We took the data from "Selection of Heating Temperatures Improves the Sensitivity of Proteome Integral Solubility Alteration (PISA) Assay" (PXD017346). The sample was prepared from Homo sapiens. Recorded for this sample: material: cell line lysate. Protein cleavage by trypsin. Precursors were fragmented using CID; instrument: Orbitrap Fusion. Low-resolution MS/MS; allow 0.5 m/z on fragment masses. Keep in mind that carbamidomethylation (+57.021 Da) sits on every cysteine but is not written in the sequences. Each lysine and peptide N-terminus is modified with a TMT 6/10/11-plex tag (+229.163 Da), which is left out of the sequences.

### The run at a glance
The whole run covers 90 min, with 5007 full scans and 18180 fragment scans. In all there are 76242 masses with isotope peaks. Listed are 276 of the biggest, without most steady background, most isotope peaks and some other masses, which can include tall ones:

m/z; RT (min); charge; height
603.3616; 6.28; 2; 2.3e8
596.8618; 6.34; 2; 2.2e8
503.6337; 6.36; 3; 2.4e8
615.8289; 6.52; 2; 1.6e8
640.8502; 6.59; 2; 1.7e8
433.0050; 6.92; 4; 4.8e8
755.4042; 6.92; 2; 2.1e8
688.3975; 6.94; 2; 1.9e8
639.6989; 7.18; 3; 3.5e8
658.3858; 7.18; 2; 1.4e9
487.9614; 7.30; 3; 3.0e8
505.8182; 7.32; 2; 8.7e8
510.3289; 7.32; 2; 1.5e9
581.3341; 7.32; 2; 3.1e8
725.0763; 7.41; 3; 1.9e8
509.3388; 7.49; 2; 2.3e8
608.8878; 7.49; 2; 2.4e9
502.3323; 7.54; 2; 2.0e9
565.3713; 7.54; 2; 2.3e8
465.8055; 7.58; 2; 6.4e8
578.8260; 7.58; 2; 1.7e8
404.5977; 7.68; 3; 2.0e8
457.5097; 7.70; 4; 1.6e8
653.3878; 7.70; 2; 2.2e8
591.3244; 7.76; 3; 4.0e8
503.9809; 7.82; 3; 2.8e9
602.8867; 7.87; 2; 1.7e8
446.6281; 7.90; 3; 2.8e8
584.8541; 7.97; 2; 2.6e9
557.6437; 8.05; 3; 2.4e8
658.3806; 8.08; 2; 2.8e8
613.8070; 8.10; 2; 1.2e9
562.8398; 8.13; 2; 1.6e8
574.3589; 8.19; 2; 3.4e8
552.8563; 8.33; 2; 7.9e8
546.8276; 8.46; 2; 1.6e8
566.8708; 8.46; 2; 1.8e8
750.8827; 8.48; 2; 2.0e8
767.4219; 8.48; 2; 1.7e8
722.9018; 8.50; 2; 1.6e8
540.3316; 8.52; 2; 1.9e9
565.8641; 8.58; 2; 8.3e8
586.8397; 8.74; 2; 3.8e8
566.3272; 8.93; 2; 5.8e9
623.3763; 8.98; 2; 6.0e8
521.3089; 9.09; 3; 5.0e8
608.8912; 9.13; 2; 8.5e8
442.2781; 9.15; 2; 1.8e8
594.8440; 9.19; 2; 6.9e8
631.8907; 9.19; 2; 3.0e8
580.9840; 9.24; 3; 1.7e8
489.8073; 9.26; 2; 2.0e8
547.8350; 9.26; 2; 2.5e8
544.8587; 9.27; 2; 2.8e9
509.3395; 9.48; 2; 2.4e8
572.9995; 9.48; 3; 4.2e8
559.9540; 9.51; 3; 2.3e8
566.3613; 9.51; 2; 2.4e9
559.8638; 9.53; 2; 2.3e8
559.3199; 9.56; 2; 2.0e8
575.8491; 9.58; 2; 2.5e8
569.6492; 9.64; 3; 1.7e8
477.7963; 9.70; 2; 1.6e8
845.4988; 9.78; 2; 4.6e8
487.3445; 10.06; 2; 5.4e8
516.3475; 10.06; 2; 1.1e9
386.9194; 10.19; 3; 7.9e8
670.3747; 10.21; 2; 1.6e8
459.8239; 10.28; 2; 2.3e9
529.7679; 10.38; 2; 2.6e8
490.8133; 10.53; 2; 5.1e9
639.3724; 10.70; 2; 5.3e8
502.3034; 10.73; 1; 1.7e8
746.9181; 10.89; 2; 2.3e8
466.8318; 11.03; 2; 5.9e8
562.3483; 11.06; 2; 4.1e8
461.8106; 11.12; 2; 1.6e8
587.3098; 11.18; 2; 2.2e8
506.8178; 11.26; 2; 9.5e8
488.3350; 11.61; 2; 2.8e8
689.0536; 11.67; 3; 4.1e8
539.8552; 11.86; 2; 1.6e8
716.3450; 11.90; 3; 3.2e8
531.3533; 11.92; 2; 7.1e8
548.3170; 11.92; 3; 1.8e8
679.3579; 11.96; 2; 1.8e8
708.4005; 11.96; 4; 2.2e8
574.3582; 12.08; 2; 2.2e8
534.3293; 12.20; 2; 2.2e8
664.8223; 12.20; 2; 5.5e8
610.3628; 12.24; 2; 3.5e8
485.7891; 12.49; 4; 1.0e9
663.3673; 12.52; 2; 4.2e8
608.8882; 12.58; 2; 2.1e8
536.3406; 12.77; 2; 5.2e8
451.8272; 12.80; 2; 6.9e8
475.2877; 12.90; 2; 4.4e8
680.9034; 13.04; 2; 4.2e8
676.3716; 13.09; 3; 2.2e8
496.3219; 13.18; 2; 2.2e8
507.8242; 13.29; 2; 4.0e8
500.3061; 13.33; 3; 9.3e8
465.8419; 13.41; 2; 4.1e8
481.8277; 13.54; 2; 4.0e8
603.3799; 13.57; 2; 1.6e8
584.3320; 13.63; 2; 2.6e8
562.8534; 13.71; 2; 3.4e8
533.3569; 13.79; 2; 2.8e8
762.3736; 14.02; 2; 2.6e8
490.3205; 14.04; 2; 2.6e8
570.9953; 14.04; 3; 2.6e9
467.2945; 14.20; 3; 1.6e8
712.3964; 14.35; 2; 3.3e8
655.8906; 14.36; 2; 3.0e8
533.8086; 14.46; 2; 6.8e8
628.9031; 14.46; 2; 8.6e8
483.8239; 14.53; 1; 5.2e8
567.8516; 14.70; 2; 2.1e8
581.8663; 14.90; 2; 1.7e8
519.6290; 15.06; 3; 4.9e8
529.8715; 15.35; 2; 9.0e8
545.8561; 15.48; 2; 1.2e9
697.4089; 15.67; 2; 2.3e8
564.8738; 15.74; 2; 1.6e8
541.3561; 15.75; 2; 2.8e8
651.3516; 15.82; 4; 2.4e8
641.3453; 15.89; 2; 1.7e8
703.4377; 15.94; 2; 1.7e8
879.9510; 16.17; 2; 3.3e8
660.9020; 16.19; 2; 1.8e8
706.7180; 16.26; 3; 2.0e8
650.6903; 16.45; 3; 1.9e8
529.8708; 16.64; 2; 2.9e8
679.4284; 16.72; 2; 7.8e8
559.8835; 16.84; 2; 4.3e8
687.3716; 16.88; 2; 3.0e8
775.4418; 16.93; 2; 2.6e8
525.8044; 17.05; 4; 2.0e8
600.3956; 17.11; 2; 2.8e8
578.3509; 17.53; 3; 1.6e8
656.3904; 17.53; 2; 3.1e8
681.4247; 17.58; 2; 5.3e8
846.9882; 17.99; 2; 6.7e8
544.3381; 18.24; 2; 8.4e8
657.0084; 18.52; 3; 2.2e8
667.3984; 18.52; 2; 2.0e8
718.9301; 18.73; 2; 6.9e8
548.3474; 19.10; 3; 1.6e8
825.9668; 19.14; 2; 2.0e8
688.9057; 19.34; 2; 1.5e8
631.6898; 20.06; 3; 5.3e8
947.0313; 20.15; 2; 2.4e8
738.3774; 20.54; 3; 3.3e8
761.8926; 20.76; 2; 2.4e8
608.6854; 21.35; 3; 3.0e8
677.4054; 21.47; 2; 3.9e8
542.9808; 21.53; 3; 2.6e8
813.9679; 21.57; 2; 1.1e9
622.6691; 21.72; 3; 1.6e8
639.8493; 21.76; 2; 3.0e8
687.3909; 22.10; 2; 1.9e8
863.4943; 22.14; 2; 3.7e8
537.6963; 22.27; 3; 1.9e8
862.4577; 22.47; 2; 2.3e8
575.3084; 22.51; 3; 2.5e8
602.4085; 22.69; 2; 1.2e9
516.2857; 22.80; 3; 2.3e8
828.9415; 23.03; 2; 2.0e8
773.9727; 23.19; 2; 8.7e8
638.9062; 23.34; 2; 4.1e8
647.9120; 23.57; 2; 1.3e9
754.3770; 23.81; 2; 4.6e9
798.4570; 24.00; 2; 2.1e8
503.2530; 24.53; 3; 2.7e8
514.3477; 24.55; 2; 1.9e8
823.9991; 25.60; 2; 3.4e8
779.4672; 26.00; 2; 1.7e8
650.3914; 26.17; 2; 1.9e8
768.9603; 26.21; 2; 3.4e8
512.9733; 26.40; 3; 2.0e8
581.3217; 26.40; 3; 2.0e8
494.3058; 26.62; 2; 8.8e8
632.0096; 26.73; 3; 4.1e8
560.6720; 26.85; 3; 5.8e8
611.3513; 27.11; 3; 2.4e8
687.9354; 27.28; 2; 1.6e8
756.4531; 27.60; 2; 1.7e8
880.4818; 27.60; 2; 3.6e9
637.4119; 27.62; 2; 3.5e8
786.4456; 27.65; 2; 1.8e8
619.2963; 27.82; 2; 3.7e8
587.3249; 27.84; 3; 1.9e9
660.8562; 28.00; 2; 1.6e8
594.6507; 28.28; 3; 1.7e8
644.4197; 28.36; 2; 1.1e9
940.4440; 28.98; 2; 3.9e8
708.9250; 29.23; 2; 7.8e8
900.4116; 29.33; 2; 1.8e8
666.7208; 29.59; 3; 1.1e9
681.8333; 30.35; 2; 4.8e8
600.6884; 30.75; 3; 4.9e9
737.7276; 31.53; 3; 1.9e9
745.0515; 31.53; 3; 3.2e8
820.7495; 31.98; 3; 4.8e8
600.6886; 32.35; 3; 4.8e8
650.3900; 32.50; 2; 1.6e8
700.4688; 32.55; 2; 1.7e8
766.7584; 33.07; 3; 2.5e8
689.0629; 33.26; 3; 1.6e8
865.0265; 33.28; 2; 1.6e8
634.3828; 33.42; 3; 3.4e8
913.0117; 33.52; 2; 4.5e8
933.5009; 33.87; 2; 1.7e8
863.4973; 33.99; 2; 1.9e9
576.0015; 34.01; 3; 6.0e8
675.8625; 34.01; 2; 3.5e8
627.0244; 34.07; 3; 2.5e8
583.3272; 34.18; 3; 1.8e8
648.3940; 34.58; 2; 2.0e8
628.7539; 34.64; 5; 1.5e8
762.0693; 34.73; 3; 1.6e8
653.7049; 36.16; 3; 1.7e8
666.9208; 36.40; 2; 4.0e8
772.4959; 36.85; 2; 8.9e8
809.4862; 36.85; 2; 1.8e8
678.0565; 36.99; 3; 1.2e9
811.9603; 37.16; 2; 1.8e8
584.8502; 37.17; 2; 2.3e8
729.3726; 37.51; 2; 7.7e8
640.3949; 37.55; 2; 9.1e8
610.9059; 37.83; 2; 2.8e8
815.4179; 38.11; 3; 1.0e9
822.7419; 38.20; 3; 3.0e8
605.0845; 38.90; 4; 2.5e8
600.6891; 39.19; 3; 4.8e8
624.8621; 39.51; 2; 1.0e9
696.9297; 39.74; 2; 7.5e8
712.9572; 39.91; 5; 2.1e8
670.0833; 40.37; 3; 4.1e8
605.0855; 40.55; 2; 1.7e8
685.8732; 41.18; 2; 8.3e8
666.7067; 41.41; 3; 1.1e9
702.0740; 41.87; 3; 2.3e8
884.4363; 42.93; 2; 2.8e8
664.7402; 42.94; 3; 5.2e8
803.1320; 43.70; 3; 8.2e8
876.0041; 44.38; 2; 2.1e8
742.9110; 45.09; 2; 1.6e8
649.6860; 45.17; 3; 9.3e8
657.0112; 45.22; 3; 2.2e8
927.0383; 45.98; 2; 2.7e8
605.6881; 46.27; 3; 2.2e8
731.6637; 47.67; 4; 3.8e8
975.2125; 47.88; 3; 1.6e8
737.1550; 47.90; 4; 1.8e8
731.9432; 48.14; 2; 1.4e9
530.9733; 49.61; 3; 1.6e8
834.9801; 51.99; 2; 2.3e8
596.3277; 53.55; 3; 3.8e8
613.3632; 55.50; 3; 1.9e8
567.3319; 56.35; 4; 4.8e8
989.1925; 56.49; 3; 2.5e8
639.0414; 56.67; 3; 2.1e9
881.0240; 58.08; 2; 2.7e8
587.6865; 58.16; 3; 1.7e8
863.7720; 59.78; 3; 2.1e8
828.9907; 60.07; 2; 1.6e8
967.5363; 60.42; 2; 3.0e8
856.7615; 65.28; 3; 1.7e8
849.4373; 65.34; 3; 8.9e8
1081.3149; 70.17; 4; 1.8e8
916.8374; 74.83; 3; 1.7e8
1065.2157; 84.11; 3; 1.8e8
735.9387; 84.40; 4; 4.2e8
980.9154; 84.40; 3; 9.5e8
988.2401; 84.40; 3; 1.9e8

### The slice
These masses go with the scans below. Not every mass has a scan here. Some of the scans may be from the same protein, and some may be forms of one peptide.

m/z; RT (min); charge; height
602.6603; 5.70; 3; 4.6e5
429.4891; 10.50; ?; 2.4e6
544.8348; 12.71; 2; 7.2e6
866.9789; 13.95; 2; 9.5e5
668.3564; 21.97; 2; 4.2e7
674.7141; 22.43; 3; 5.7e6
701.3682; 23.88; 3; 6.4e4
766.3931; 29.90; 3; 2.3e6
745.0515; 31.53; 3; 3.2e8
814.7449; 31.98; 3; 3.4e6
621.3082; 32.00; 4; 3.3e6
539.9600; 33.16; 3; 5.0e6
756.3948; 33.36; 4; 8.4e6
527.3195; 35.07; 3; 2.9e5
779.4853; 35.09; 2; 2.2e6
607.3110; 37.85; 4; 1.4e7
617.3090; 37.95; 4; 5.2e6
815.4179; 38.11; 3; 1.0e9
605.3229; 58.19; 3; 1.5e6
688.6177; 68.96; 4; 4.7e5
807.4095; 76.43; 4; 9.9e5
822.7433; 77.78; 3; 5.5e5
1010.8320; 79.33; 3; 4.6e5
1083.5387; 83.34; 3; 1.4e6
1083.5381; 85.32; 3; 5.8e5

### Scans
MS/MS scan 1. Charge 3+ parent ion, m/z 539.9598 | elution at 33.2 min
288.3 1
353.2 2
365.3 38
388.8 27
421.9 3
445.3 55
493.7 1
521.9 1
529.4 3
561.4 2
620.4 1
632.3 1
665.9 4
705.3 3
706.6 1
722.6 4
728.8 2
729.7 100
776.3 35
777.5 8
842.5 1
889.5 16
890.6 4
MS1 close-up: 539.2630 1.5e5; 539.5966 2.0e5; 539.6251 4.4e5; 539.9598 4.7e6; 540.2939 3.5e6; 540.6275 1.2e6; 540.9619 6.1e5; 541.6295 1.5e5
First choice: NTMEALPACLLR
Confidence: confident
Source protein: Thymidine kinase, cytosolic (TK1, P04183)
Peak assignments: 288.3 = y2, 365.3 = y6^2, 388.8 = b5^2, 421.9 = y7^2, 445.3 = b2 or b6^2, 529.4 = b8^2, 561.4 = y4, 665.9 = b10^2, 705.3 = b4, 722.6 = b11^2, 776.3 = b5, 777.5 = b5 M+1, 842.5 = y7, 889.5 = b6, 890.6 = b6 M+1

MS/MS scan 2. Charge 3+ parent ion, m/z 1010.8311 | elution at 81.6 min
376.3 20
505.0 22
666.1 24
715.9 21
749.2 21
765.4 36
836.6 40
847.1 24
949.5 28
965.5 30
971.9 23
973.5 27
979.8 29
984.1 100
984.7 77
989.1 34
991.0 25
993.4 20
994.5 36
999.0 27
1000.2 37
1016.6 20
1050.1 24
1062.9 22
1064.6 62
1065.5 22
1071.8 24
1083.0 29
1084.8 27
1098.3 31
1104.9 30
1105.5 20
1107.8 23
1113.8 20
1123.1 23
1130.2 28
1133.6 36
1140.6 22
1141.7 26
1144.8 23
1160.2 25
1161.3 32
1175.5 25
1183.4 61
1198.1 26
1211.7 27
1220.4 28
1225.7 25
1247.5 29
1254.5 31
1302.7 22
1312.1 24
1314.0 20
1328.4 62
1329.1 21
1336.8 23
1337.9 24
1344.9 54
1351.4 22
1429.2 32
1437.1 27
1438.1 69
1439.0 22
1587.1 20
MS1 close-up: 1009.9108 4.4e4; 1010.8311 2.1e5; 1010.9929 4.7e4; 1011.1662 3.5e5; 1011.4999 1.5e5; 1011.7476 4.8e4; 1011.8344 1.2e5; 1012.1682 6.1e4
First choice: LCYVALDFEQEMATAASSSSLEK, carrying a sodium ion in place of a proton (+21.982 Da) at an undetermined site
Confidence: possible
Source protein: Actin, cytoplasmic 2 (ACTG1, P63261) (or a close relative), if the peptide is right
Peak assignments: 376.3 = y1, 765.4 = b4, 836.6 = b5, 949.5 = b6, 984.1 = y16^2, 1064.6 = b7, 1098.3 = y18^2, 1133.6 = y19^2, 1183.4 = y20^2, 1211.7 = b8, 1302.7 = y11, 1328.4 = b22^2, 1344.9 = y22^2

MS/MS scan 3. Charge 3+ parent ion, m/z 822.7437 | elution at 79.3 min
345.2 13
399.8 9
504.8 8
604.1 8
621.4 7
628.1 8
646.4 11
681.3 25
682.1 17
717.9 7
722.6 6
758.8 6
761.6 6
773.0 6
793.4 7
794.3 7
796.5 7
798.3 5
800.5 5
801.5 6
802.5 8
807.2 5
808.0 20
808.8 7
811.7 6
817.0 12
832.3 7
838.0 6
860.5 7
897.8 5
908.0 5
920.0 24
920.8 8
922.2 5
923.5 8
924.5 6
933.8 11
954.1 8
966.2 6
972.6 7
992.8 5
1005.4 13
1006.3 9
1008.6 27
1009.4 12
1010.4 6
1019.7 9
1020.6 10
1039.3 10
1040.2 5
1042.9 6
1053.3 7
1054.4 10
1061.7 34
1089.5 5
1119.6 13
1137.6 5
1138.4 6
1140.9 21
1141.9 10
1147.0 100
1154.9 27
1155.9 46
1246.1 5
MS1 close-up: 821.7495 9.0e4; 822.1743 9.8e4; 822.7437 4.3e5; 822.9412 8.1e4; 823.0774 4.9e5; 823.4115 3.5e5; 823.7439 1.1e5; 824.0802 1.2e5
First choice: no reliable match

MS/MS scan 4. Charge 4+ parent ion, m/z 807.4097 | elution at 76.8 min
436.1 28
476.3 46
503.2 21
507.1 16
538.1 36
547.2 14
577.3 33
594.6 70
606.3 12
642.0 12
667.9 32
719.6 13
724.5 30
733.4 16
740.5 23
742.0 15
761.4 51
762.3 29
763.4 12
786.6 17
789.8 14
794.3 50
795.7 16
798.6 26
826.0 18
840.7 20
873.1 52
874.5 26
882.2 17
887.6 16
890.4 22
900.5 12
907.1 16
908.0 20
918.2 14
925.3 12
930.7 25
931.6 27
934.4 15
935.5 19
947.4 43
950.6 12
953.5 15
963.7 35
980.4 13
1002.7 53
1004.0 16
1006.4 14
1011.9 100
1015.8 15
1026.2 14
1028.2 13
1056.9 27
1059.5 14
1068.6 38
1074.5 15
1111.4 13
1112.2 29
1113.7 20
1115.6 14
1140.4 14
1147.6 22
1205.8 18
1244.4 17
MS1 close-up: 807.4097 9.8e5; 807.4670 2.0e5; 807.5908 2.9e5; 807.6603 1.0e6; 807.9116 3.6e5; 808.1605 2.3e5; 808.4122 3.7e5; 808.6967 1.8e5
First choice: TLSSSTQASIEIDSLYEGIDFYTSITR
Confidence: probable
Source protein: Heat shock cognate 71 kDa protein (HSPA8, P11142)
Peak assignments: 476.3 = y4, 577.3 = y5, 740.5 = y6, 789.8 = y13^2, 873.1 = b15-18^2, 882.2 = b15^2, 887.6 = y7, 890.4 = y15^2, 934.4 = b7, 947.4 = y16^2, 963.7 = b16^2, 1002.7 = y8, 1011.9 = y17^2, 1028.2 = b17^2, 1074.5 = b9-18, 1115.6 = y9, 1205.8 = b10, 1244.4 = b21^2

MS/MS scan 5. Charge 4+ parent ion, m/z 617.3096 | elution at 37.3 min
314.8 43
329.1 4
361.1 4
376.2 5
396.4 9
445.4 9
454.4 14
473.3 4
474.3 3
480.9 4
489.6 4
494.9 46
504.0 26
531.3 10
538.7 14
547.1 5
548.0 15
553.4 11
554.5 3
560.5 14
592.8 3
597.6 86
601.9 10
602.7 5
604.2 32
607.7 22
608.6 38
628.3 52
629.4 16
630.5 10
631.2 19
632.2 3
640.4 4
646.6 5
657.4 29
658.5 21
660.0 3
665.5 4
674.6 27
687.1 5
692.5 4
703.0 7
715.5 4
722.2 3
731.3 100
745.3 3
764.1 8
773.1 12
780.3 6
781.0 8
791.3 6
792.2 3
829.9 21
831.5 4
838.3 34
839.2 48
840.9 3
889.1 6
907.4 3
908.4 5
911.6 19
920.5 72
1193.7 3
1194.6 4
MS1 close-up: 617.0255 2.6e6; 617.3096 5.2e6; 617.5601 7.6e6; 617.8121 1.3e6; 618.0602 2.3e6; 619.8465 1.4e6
First choice: none found

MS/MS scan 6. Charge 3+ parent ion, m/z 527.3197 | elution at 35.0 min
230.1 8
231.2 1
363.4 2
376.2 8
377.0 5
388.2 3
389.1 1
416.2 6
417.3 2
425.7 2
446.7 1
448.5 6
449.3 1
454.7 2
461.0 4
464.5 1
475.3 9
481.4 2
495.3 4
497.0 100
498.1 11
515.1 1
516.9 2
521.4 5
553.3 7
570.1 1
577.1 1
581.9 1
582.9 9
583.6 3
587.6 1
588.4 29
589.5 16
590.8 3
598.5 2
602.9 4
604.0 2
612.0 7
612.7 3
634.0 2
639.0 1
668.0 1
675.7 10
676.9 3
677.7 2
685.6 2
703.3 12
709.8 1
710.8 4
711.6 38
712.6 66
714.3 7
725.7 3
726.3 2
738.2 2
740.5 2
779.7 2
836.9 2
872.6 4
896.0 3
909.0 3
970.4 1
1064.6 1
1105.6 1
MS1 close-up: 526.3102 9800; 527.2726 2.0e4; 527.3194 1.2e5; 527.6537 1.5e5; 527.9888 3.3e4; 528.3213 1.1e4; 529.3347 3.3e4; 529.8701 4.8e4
First choice: GELVGGLDIVK with a sodium ion in place of a proton (+21.982 Da); the site is not settled
Confidence: probable
Source protein: Glutaredoxin-3 (GLRX3, O76003)
Peak assignments: 376.2 = y1, 388.2 = a2, 416.2 = b2, 417.3 = b2 M+1, 448.5 = y6^2, 475.3 = y2, 497.0 = b8^2, 521.4 = precursor-18^3, 553.3 = b9^2, 582.9 = y9^2, 588.4 = y3, 602.9 = b10^2

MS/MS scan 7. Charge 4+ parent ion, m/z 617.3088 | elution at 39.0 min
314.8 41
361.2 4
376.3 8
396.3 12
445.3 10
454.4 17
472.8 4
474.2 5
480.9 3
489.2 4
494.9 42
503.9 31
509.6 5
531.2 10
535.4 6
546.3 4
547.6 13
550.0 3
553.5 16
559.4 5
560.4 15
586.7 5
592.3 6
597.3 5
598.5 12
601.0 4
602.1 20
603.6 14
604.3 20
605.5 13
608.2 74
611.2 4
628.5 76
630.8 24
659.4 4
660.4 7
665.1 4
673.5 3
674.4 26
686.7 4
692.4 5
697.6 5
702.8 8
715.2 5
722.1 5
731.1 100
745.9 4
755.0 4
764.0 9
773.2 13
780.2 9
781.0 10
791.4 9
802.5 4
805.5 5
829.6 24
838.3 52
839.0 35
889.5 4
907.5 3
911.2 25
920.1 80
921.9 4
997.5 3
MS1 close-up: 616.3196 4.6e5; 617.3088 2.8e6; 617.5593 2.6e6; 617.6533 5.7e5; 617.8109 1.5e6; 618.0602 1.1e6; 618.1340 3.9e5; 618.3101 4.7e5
First choice: unknown

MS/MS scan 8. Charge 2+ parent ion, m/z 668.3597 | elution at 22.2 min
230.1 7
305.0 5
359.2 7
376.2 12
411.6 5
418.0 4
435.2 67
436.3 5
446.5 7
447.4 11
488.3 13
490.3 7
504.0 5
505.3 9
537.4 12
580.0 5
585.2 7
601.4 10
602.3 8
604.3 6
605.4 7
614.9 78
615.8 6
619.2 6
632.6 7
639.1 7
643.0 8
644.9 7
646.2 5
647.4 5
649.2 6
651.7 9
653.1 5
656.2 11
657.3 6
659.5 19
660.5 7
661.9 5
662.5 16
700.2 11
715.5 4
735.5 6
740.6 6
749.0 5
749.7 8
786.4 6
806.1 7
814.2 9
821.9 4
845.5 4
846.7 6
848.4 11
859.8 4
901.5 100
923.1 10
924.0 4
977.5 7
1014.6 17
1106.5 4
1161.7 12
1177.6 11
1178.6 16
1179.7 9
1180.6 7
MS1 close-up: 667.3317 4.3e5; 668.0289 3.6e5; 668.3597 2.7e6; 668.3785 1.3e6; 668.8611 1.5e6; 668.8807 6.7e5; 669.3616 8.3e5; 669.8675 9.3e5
First choice: EELNADLFR
Confidence: confident
Source protein: Heat shock cognate 71 kDa protein (HSPA8, P11142) (or a close relative)
Peak assignments: 435.2 = y3, 436.3 = y3 M+1, 488.3 = b2, 601.4 = b3, 604.3 = y5-17, 659.5 = precursor-18^2, 715.5 = b4, 735.5 = y6, 786.4 = b5, 848.4 = y7, 901.5 = b6, 977.5 = y8, 1014.6 = b7, 1161.7 = b8

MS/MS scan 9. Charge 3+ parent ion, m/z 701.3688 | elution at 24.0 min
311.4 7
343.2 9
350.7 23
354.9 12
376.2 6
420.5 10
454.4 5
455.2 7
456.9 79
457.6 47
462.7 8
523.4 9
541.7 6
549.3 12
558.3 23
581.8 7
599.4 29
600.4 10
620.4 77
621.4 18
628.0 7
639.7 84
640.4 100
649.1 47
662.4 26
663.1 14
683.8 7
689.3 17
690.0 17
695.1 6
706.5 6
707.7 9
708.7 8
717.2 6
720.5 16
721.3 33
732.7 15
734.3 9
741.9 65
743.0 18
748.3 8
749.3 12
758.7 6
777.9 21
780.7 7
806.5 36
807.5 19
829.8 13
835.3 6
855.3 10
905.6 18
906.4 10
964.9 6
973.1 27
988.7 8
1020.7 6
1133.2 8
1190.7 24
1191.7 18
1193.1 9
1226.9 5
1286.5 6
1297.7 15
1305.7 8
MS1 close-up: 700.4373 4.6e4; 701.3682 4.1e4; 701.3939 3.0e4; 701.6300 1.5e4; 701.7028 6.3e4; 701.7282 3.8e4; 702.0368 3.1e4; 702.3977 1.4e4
First choice: M(ox)GDVTPEGTYVSPFK
Confidence: confident
Source protein: Peroxisomal acyl-coenzyme A oxidase 3 (ACOX3, O15254)
Peak assignments: 376.2 = y1, 523.4 = y2, 549.3 = b3, 558.3 = b9-18^2, 620.4 = y3, 621.4 = y3 M+1, 639.7 = b10-18^2, 649.1 = b10^2, 689.3 = b11-18^2 or y4-18, 741.9 = b12^2, 749.3 = b5, 777.9 = y12^2, 806.5 = y5, 807.5 = y5 M+1, 835.3 = y13^2

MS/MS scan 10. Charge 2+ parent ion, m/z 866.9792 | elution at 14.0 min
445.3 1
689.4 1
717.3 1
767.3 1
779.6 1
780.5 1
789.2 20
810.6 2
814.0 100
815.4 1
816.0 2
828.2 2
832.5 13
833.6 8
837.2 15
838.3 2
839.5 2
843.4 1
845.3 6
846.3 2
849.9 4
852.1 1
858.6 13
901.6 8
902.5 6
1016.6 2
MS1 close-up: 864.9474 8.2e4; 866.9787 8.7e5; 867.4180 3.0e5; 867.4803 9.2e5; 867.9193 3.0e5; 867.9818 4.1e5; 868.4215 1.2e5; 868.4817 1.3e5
First choice: not identified

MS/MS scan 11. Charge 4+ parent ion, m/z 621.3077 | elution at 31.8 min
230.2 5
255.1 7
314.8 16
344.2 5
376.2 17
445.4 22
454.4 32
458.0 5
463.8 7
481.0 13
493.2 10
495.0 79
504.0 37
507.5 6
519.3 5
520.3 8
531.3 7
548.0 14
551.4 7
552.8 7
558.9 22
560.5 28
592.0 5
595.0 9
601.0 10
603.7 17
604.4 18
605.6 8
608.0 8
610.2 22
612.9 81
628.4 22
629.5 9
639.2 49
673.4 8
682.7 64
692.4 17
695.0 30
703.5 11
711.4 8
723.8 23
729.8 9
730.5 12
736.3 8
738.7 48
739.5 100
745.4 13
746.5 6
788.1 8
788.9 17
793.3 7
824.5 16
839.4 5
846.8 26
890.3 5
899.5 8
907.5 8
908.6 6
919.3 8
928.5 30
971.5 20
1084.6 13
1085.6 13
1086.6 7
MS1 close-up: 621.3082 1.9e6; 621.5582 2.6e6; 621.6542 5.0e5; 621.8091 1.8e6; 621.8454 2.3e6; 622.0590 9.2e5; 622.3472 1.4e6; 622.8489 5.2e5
First choice: unassigned

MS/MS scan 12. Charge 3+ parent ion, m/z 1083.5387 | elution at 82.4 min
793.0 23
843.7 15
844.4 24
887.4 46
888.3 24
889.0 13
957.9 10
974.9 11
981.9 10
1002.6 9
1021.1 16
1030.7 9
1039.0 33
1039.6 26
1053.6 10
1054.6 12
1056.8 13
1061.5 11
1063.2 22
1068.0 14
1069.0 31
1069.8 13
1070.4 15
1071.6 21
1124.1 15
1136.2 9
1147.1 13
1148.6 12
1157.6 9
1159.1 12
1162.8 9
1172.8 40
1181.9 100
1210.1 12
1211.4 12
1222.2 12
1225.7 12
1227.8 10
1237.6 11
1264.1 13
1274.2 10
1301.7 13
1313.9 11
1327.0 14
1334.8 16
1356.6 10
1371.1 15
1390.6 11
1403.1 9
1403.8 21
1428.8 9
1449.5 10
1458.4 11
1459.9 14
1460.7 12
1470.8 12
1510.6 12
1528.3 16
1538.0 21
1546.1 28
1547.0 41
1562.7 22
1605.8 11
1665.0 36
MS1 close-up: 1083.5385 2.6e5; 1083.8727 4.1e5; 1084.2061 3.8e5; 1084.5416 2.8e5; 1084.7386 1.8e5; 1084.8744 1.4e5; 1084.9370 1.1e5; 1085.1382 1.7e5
First choice: TLSSSTQASIEIDSLYEGIDFYTSITR + a sodium ion in place of a proton (+21.982 Da) (site open)
Confidence: possible
Source protein: Heat shock cognate 71 kDa protein (HSPA8, P11142), if the peptide is right
Peak assignments: 793.0 = b13^2, 887.4 = y7, 888.3 = y7 M+1, 974.9 = b16^2, 1002.6 = y8, 1039.0 = b17^2, 1068.0 = b18^2, 1124.1 = b19^2, 1172.8 = y10, 1181.9 = b20^2, 1222.2 = y21^2, 1301.7 = y11, 1334.8 = b11, 1459.9 = y26^2, 1538.0 = b26^2, 1665.0 = y14

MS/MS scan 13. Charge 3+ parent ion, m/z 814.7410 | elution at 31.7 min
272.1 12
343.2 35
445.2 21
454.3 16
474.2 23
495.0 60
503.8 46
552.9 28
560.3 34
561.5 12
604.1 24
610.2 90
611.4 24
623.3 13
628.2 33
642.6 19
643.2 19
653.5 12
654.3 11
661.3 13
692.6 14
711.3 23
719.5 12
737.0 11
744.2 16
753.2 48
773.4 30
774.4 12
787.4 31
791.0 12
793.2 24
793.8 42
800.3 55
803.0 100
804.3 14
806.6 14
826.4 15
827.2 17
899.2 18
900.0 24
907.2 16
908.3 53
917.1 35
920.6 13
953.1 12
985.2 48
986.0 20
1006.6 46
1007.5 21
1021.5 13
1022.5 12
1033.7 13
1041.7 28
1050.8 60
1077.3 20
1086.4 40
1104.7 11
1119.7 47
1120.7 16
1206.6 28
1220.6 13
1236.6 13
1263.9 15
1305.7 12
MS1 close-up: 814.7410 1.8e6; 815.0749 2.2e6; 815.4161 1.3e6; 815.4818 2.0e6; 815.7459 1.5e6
First choice: DLYANTVLSGGTT(-h2o)M(ox)YPGIADR
Confidence: likely
Lower-ranked matches: DLYANTVLSGGT(-h2o)TM(ox)YPGIADR - unlikely; DLYANTVLSGGTTM(ox)YPGIAD(-h2o)R - unlikely
Source protein: Actin, cytoplasmic 2 (ACTG1, P63261) (or a close relative)
Peak assignments, assuming the first: 272.1 = y2-18, 474.2 = y4, 552.9 = y10-18^2, 623.3 = b10-18^2, 628.2 = y6, 661.3 = b11^2, 692.6 = b4, 711.3 = b12^2, 753.2 = b13^2, 773.4 = y7-18, 774.4 = y7-18 M+1, 806.6 = b5, 826.4 = b14^2, 899.2 = b15-18^2, 908.3 = b15^2, 985.2 = b17^2, 1006.6 = b7, 1007.5 = b7 M+1, 1021.5 = y9, 1041.7 = b18^2, 1077.3 = b19^2, 1119.7 = b8, 1120.7 = b8 M+1, 1206.6 = b9, 1236.6 = y12

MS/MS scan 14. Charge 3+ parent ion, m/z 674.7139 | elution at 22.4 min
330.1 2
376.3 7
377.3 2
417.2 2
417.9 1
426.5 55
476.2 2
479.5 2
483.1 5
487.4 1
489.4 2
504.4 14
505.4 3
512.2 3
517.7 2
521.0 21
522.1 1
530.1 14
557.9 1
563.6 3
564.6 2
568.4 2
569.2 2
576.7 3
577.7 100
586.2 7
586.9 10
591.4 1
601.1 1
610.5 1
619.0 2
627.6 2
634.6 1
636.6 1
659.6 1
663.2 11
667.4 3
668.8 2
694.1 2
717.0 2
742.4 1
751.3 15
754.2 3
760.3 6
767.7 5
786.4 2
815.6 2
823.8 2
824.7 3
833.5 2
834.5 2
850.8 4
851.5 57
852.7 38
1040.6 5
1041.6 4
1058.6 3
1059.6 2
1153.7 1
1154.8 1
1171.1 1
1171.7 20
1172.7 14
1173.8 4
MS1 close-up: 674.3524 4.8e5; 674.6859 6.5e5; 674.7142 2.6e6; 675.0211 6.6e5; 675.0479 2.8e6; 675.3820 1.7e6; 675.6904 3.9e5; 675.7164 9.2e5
First choice: QIDSINGTLPSYQK
Confidence: confident
Source protein: Intersectin-2 (ITSN2, Q9NZM3)
Peak assignments: 330.1 = a1, 376.3 = y1, 377.3 = y1 M+1, 426.5 = y5^2, 504.4 = y2, 505.4 = y2 M+1, 521.0 = b8-18^2, 530.1 = b8^2, 577.7 = b9-18^2, 667.4 = y3, 751.3 = b12-18^2 or b12-17^2, 786.4 = b5, 851.5 = y5, 852.7 = y5 M+1, 1040.6 = b8-18, 1058.6 = b8, 1059.6 = b8 M+1, 1171.7 = b9, 1172.7 = b9 M+1

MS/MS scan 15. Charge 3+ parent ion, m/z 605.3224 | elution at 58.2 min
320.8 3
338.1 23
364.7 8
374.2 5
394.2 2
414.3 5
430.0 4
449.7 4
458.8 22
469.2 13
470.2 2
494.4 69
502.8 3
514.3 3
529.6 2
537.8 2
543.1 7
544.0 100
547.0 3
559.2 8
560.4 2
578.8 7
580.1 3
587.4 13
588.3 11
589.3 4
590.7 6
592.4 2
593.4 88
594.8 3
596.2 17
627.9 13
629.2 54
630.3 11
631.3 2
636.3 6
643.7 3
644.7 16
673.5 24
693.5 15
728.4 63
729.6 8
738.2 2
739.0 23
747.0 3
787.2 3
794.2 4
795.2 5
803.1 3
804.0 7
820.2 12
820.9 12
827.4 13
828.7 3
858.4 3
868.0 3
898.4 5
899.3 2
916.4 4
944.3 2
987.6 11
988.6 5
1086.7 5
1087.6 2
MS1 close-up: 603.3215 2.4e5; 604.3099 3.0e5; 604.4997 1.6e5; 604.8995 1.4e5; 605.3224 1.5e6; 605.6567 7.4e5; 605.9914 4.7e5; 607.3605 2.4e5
First choice: SILPFEAVVCMYR
Confidence: confident
Source protein: Retinol dehydrogenase 10 (RDH10, Q8IZV5)
Peak assignments: 338.1 = y2, 414.3 = y6^2, 458.8 = b6^2, 469.2 = y3, 470.2 = y3 M+1, 494.4 = b7^2, 514.3 = y8^2, 544.0 = b8^2, 593.4 = b9^2, 629.2 = y4, 630.3 = y4 M+1, 636.3 = y10^2, 673.5 = b10^2, 728.4 = y5, 729.6 = y5 M+1, 739.0 = b11^2, 827.4 = y6, 898.4 = y7, 899.3 = y7 M+1, 987.6 = b7, 988.6 = b7 M+1, 1086.7 = b8, 1087.6 = b8 M+1

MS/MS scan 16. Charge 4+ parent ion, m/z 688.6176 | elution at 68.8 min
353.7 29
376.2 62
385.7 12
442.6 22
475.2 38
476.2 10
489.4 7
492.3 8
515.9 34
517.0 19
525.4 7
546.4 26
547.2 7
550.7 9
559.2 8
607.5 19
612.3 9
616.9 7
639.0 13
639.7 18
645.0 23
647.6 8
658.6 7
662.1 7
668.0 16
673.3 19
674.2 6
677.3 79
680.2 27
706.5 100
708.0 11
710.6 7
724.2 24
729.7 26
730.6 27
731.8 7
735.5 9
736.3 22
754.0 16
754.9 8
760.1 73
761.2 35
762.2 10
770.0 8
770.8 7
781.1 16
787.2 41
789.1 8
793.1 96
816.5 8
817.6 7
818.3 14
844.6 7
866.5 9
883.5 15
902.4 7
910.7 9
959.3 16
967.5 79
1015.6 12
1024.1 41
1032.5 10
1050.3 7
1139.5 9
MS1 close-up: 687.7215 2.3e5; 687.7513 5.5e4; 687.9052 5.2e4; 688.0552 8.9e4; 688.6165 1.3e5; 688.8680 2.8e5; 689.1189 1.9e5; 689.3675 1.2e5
First choice: ELLNALFSNPM(ox)DDNLICAVK
Confidence: probable
Source protein: Polyadenylate-binding protein-interacting protein 1 (PAIP1, Q9H074)
Peak assignments: 353.7 = y4^2, 376.2 = y1, 475.2 = y2, 476.2 = y2 M+1, 515.9 = b7^2, 546.4 = y3, 547.2 = y3 M+1, 639.0 = y9^2, 706.5 = y4, 818.3 = y12^2, 844.6 = b13-18^2, 866.5 = b6-17, 883.5 = b6, 910.7 = b14^2, 967.5 = b15^2, 1139.5 = b18^2

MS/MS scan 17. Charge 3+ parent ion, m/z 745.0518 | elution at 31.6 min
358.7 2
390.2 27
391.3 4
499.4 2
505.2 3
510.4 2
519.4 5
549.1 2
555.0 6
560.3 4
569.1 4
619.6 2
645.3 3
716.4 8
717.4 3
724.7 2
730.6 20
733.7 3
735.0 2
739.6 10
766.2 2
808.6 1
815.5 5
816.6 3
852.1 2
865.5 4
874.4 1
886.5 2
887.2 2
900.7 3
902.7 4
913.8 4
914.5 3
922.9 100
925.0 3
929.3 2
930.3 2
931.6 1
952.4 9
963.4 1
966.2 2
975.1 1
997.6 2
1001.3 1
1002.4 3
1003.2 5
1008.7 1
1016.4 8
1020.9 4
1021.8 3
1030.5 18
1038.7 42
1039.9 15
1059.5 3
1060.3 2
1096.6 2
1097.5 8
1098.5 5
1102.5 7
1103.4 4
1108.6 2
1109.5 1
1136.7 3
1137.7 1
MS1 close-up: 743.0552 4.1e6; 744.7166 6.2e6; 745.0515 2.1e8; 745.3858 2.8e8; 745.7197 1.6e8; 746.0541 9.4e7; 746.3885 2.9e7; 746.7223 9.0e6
First choice: not identified

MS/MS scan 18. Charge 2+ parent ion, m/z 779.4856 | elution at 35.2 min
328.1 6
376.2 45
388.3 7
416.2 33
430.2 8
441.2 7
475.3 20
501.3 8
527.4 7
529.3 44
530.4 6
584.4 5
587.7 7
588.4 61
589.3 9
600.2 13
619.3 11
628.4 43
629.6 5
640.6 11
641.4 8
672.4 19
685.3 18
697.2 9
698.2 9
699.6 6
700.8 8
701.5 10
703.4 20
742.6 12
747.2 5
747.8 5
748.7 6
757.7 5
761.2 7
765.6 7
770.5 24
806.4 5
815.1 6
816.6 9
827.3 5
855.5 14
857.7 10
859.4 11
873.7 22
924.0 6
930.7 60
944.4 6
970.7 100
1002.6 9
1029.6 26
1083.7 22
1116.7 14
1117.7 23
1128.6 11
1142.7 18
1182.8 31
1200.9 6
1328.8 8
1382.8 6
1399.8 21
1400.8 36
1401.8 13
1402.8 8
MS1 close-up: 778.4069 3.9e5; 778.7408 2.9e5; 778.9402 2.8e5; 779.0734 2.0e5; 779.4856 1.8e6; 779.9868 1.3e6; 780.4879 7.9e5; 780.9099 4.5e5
Against scan 6, this peptide measures about 21.98 Da lighter. The peaks in common include that scan's b2, y1, y2 and y3.
First choice: GELVGGLDIVK
Confidence: confident
Source protein: Glutaredoxin-3 (GLRX3, O76003)
Peak assignments: 376.2 = y1, 388.3 = a2, 416.2 = b2, 475.3 = y2, 501.3 = a3, 529.3 = b3, 530.4 = b3 M+1, 588.4 = y3, 589.3 = y3 M+1, 628.4 = b4, 629.6 = b4 M+1, 685.3 = b5, 703.4 = y4, 742.6 = b6, 770.5 = precursor-18^2, 816.6 = y5, 855.5 = b7, 873.7 = y6, 930.7 = y7, 970.7 = b8, 1029.6 = y8, 1083.7 = b9, 1142.7 = y9, 1182.8 = b10

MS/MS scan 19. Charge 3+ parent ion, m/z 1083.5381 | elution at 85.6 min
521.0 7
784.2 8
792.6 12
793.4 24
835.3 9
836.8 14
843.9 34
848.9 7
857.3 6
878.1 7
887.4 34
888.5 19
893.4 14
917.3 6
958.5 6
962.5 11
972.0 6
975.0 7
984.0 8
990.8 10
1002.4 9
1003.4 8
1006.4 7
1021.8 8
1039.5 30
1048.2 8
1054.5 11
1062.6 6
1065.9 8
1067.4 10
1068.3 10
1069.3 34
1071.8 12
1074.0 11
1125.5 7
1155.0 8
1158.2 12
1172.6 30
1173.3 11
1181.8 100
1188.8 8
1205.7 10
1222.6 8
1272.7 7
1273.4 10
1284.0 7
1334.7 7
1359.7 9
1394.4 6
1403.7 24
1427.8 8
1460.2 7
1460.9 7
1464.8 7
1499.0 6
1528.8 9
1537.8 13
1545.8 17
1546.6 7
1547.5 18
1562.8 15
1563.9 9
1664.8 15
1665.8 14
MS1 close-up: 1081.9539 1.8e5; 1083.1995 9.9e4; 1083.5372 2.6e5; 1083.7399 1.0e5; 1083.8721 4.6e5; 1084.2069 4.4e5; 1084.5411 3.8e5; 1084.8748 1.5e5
First choice: unassigned

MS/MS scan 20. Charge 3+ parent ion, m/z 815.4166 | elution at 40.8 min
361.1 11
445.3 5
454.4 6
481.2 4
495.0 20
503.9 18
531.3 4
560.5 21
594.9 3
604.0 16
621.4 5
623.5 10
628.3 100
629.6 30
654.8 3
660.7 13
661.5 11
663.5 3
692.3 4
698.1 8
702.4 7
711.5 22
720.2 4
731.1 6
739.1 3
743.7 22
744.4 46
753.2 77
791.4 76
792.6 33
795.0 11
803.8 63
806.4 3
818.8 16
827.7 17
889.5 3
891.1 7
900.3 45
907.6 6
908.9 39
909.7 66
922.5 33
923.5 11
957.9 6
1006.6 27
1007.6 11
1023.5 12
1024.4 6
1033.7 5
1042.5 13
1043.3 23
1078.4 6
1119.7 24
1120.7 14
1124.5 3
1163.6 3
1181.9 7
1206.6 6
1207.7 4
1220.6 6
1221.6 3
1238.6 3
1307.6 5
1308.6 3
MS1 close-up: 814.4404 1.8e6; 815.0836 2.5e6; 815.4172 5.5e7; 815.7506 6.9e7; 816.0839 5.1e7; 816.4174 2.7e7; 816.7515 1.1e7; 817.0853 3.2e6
First choice: DLYANTVLSGGTTMYPGIADR
Confidence: confident
Source protein: Actin, cytoplasmic 2 (ACTG1, P63261) (or a close relative)
Peak assignments: 361.1 = y3, 531.3 = y5, 560.5 = b8^2, 604.0 = b9^2, 621.4 = b3, 623.5 = b10-18^2, 628.3 = y6, 660.7 = b11^2, 663.5 = y13^2, 692.3 = b4, 702.4 = b12-18^2, 753.2 = b13-18^2, 791.4 = y7, 806.4 = b5, 827.7 = b14^2, 889.5 = b6-18, 907.6 = b6, 908.9 = b15^2, 922.5 = y8, 923.5 = y8 M+1, 1006.6 = b7, 1007.6 = b7 M+1, 1023.5 = y9, 1024.4 = y9 M+1, 1033.7 = b18-18^2, 1042.5 = b18^2, 1119.7 = b8, 1120.7 = b8 M+1, 1124.5 = y10, 1163.6 = y11-18, 1206.6 = b9, 1207.7 = b9 M+1, 1220.6 = y12-18, 1238.6 = y12, 1307.6 = y13-18

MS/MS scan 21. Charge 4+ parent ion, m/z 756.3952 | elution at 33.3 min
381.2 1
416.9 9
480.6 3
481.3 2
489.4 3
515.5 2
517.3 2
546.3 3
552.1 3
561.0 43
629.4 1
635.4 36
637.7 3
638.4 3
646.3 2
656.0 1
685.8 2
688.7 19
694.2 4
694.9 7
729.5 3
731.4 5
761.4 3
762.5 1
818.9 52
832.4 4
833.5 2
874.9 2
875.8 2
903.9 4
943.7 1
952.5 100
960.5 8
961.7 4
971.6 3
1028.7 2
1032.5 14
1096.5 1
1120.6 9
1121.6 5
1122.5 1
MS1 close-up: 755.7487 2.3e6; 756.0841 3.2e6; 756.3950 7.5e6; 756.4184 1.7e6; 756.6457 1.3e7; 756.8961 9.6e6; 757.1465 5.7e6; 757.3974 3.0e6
First choice: SSIEDAQCPGLPDLIEENHVVNK
Confidence: confident
Source protein: Disks large-associated protein 5 (DLGAP5, Q15398)
Peak assignments: 416.9 = b6^2, 489.4 = a3, 517.3 = b3, 561.0 = b8^2, 635.4 = y15^3, 646.3 = b4, 688.7 = y16^3, 761.4 = b5, 762.5 = b5 M+1, 818.9 = y12^2, 832.4 = b6, 833.5 = b6 M+1, 952.5 = y15^2, 960.5 = b7, 1120.6 = b8, 1121.6 = b8 M+1

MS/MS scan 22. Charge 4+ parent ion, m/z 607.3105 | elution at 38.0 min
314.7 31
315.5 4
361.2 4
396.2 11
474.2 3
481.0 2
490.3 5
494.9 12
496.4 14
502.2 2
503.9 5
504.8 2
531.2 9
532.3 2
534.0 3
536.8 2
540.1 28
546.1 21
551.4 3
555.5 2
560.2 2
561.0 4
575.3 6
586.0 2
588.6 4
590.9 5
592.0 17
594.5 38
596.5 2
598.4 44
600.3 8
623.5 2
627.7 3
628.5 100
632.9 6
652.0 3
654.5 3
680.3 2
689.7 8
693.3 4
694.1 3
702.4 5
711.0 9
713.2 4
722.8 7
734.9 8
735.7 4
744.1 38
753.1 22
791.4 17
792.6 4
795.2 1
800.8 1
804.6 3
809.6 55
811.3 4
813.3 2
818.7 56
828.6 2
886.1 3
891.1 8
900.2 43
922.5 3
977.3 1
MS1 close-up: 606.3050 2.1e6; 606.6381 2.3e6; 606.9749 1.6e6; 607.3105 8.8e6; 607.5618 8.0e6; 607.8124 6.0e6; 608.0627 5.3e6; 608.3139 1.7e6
First choice: DLYANTVLS(-h2o)GGTTMYPGIADR
Confidence: possible
Lower-ranked matches: DLYANT(-h2o)VLSGGTTMYPGIADR - unlikely; D(-h2o)LYANTVLSGGTTMYPGIADR - unlikely
Source protein: Actin, cytoplasmic 2 (ACTG1, P63261) (or a close relative), if the peptide is right
Peak assignments, assuming the first: 314.7 = y6^2, 361.2 = y3, 396.2 = y7^2, 474.2 = y4, 531.2 = y5, 532.3 = y5 M+1, 623.5 = b10^2, 628.5 = y6, 652.0 = b11^2, 654.5 = y13^2, 711.0 = y14^2, 744.1 = b13-18^2, 753.1 = b13^2, 791.4 = y7, 792.6 = y7 M+1, 809.6 = b14-18^2, 818.7 = b14^2, 900.2 = b15^2, 922.5 = y8

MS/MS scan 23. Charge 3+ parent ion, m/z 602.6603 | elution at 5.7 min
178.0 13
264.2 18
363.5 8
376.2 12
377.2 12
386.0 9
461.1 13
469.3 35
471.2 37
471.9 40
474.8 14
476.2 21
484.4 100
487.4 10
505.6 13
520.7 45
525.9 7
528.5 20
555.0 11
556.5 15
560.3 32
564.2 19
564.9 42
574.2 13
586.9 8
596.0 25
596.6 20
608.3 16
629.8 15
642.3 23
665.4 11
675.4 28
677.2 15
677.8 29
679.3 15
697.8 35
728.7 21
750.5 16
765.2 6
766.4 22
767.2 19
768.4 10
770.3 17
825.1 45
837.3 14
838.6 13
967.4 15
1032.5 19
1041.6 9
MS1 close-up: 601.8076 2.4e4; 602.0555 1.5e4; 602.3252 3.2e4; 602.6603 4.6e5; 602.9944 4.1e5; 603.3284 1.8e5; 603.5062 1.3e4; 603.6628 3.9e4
First choice: not identified

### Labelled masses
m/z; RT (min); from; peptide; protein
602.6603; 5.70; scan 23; no label; -
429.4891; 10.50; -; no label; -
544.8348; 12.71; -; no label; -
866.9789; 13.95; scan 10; no label; -
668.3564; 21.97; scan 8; EELNADLFR; HSPA8 (or a close relative)
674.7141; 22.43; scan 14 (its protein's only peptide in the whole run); QIDSINGTLPSYQK; ITSN2 (rests on one peptide)
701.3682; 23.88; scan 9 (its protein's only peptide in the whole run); M(ox)GDVTPEGTYVSPFK; ACOX3 (rests on one peptide)
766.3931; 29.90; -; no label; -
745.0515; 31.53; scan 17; no label; -
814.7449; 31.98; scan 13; DLYANTVLSGGTT(-h2o)M(ox)YPGIADR (site uncertain); ACTG1 (or a close relative)
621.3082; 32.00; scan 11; no label; -
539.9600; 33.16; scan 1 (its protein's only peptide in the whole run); NTMEALPACLLR; TK1 (rests on one peptide)
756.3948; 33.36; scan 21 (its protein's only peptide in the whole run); SSIEDAQCPGLPDLIEENHVVNK; DLGAP5 (rests on one peptide)
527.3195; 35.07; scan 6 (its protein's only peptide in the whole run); GELVGGLDIVK with a sodium ion in place of a proton (+21.982 Da) (unlocalised); GLRX3 (rests on one peptide)
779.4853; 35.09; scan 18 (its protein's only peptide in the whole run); GELVGGLDIVK; GLRX3 (rests on one peptide)
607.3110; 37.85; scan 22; DLYANTVLS(-h2o)GGTTMYPGIADR (only a guess); ACTG1 (or a close relative), if the peptide is right
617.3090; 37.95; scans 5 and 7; no label; -
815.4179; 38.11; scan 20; DLYANTVLSGGTTMYPGIADR; ACTG1 (or a close relative)
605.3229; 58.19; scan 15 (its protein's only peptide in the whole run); SILPFEAVVCMYR; RDH10 (rests on one peptide)
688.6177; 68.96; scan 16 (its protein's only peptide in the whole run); ELLNALFSNPM(ox)DDNLICAVK; PAIP1 (rests on one peptide)
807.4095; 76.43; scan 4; TLSSSTQASIEIDSLYEGIDFYTSITR; HSPA8
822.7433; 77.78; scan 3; no label; -
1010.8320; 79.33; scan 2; LCYVALDFEQEMATAASSSSLEK with a sodium ion in place of a proton (+21.982 Da); the site is not settled (only a guess); ACTG1 (or a close relative), if the peptide is right
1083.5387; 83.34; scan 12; TLSSSTQASIEIDSLYEGIDFYTSITR + a sodium ion in place of a proton (+21.982 Da) (site open) (only a guess); HSPA8, if the peptide is right
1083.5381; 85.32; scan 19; no label; -

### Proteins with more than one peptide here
- Scans 4 and 8: 2 peptides of Heat shock cognate 71 kDa protein (HSPA8, P11142). These scans cover residues 273-299 and 303-311 of its 646 residues. 1 of the peptides could also come from a close relative. Scan 12 may belong here too.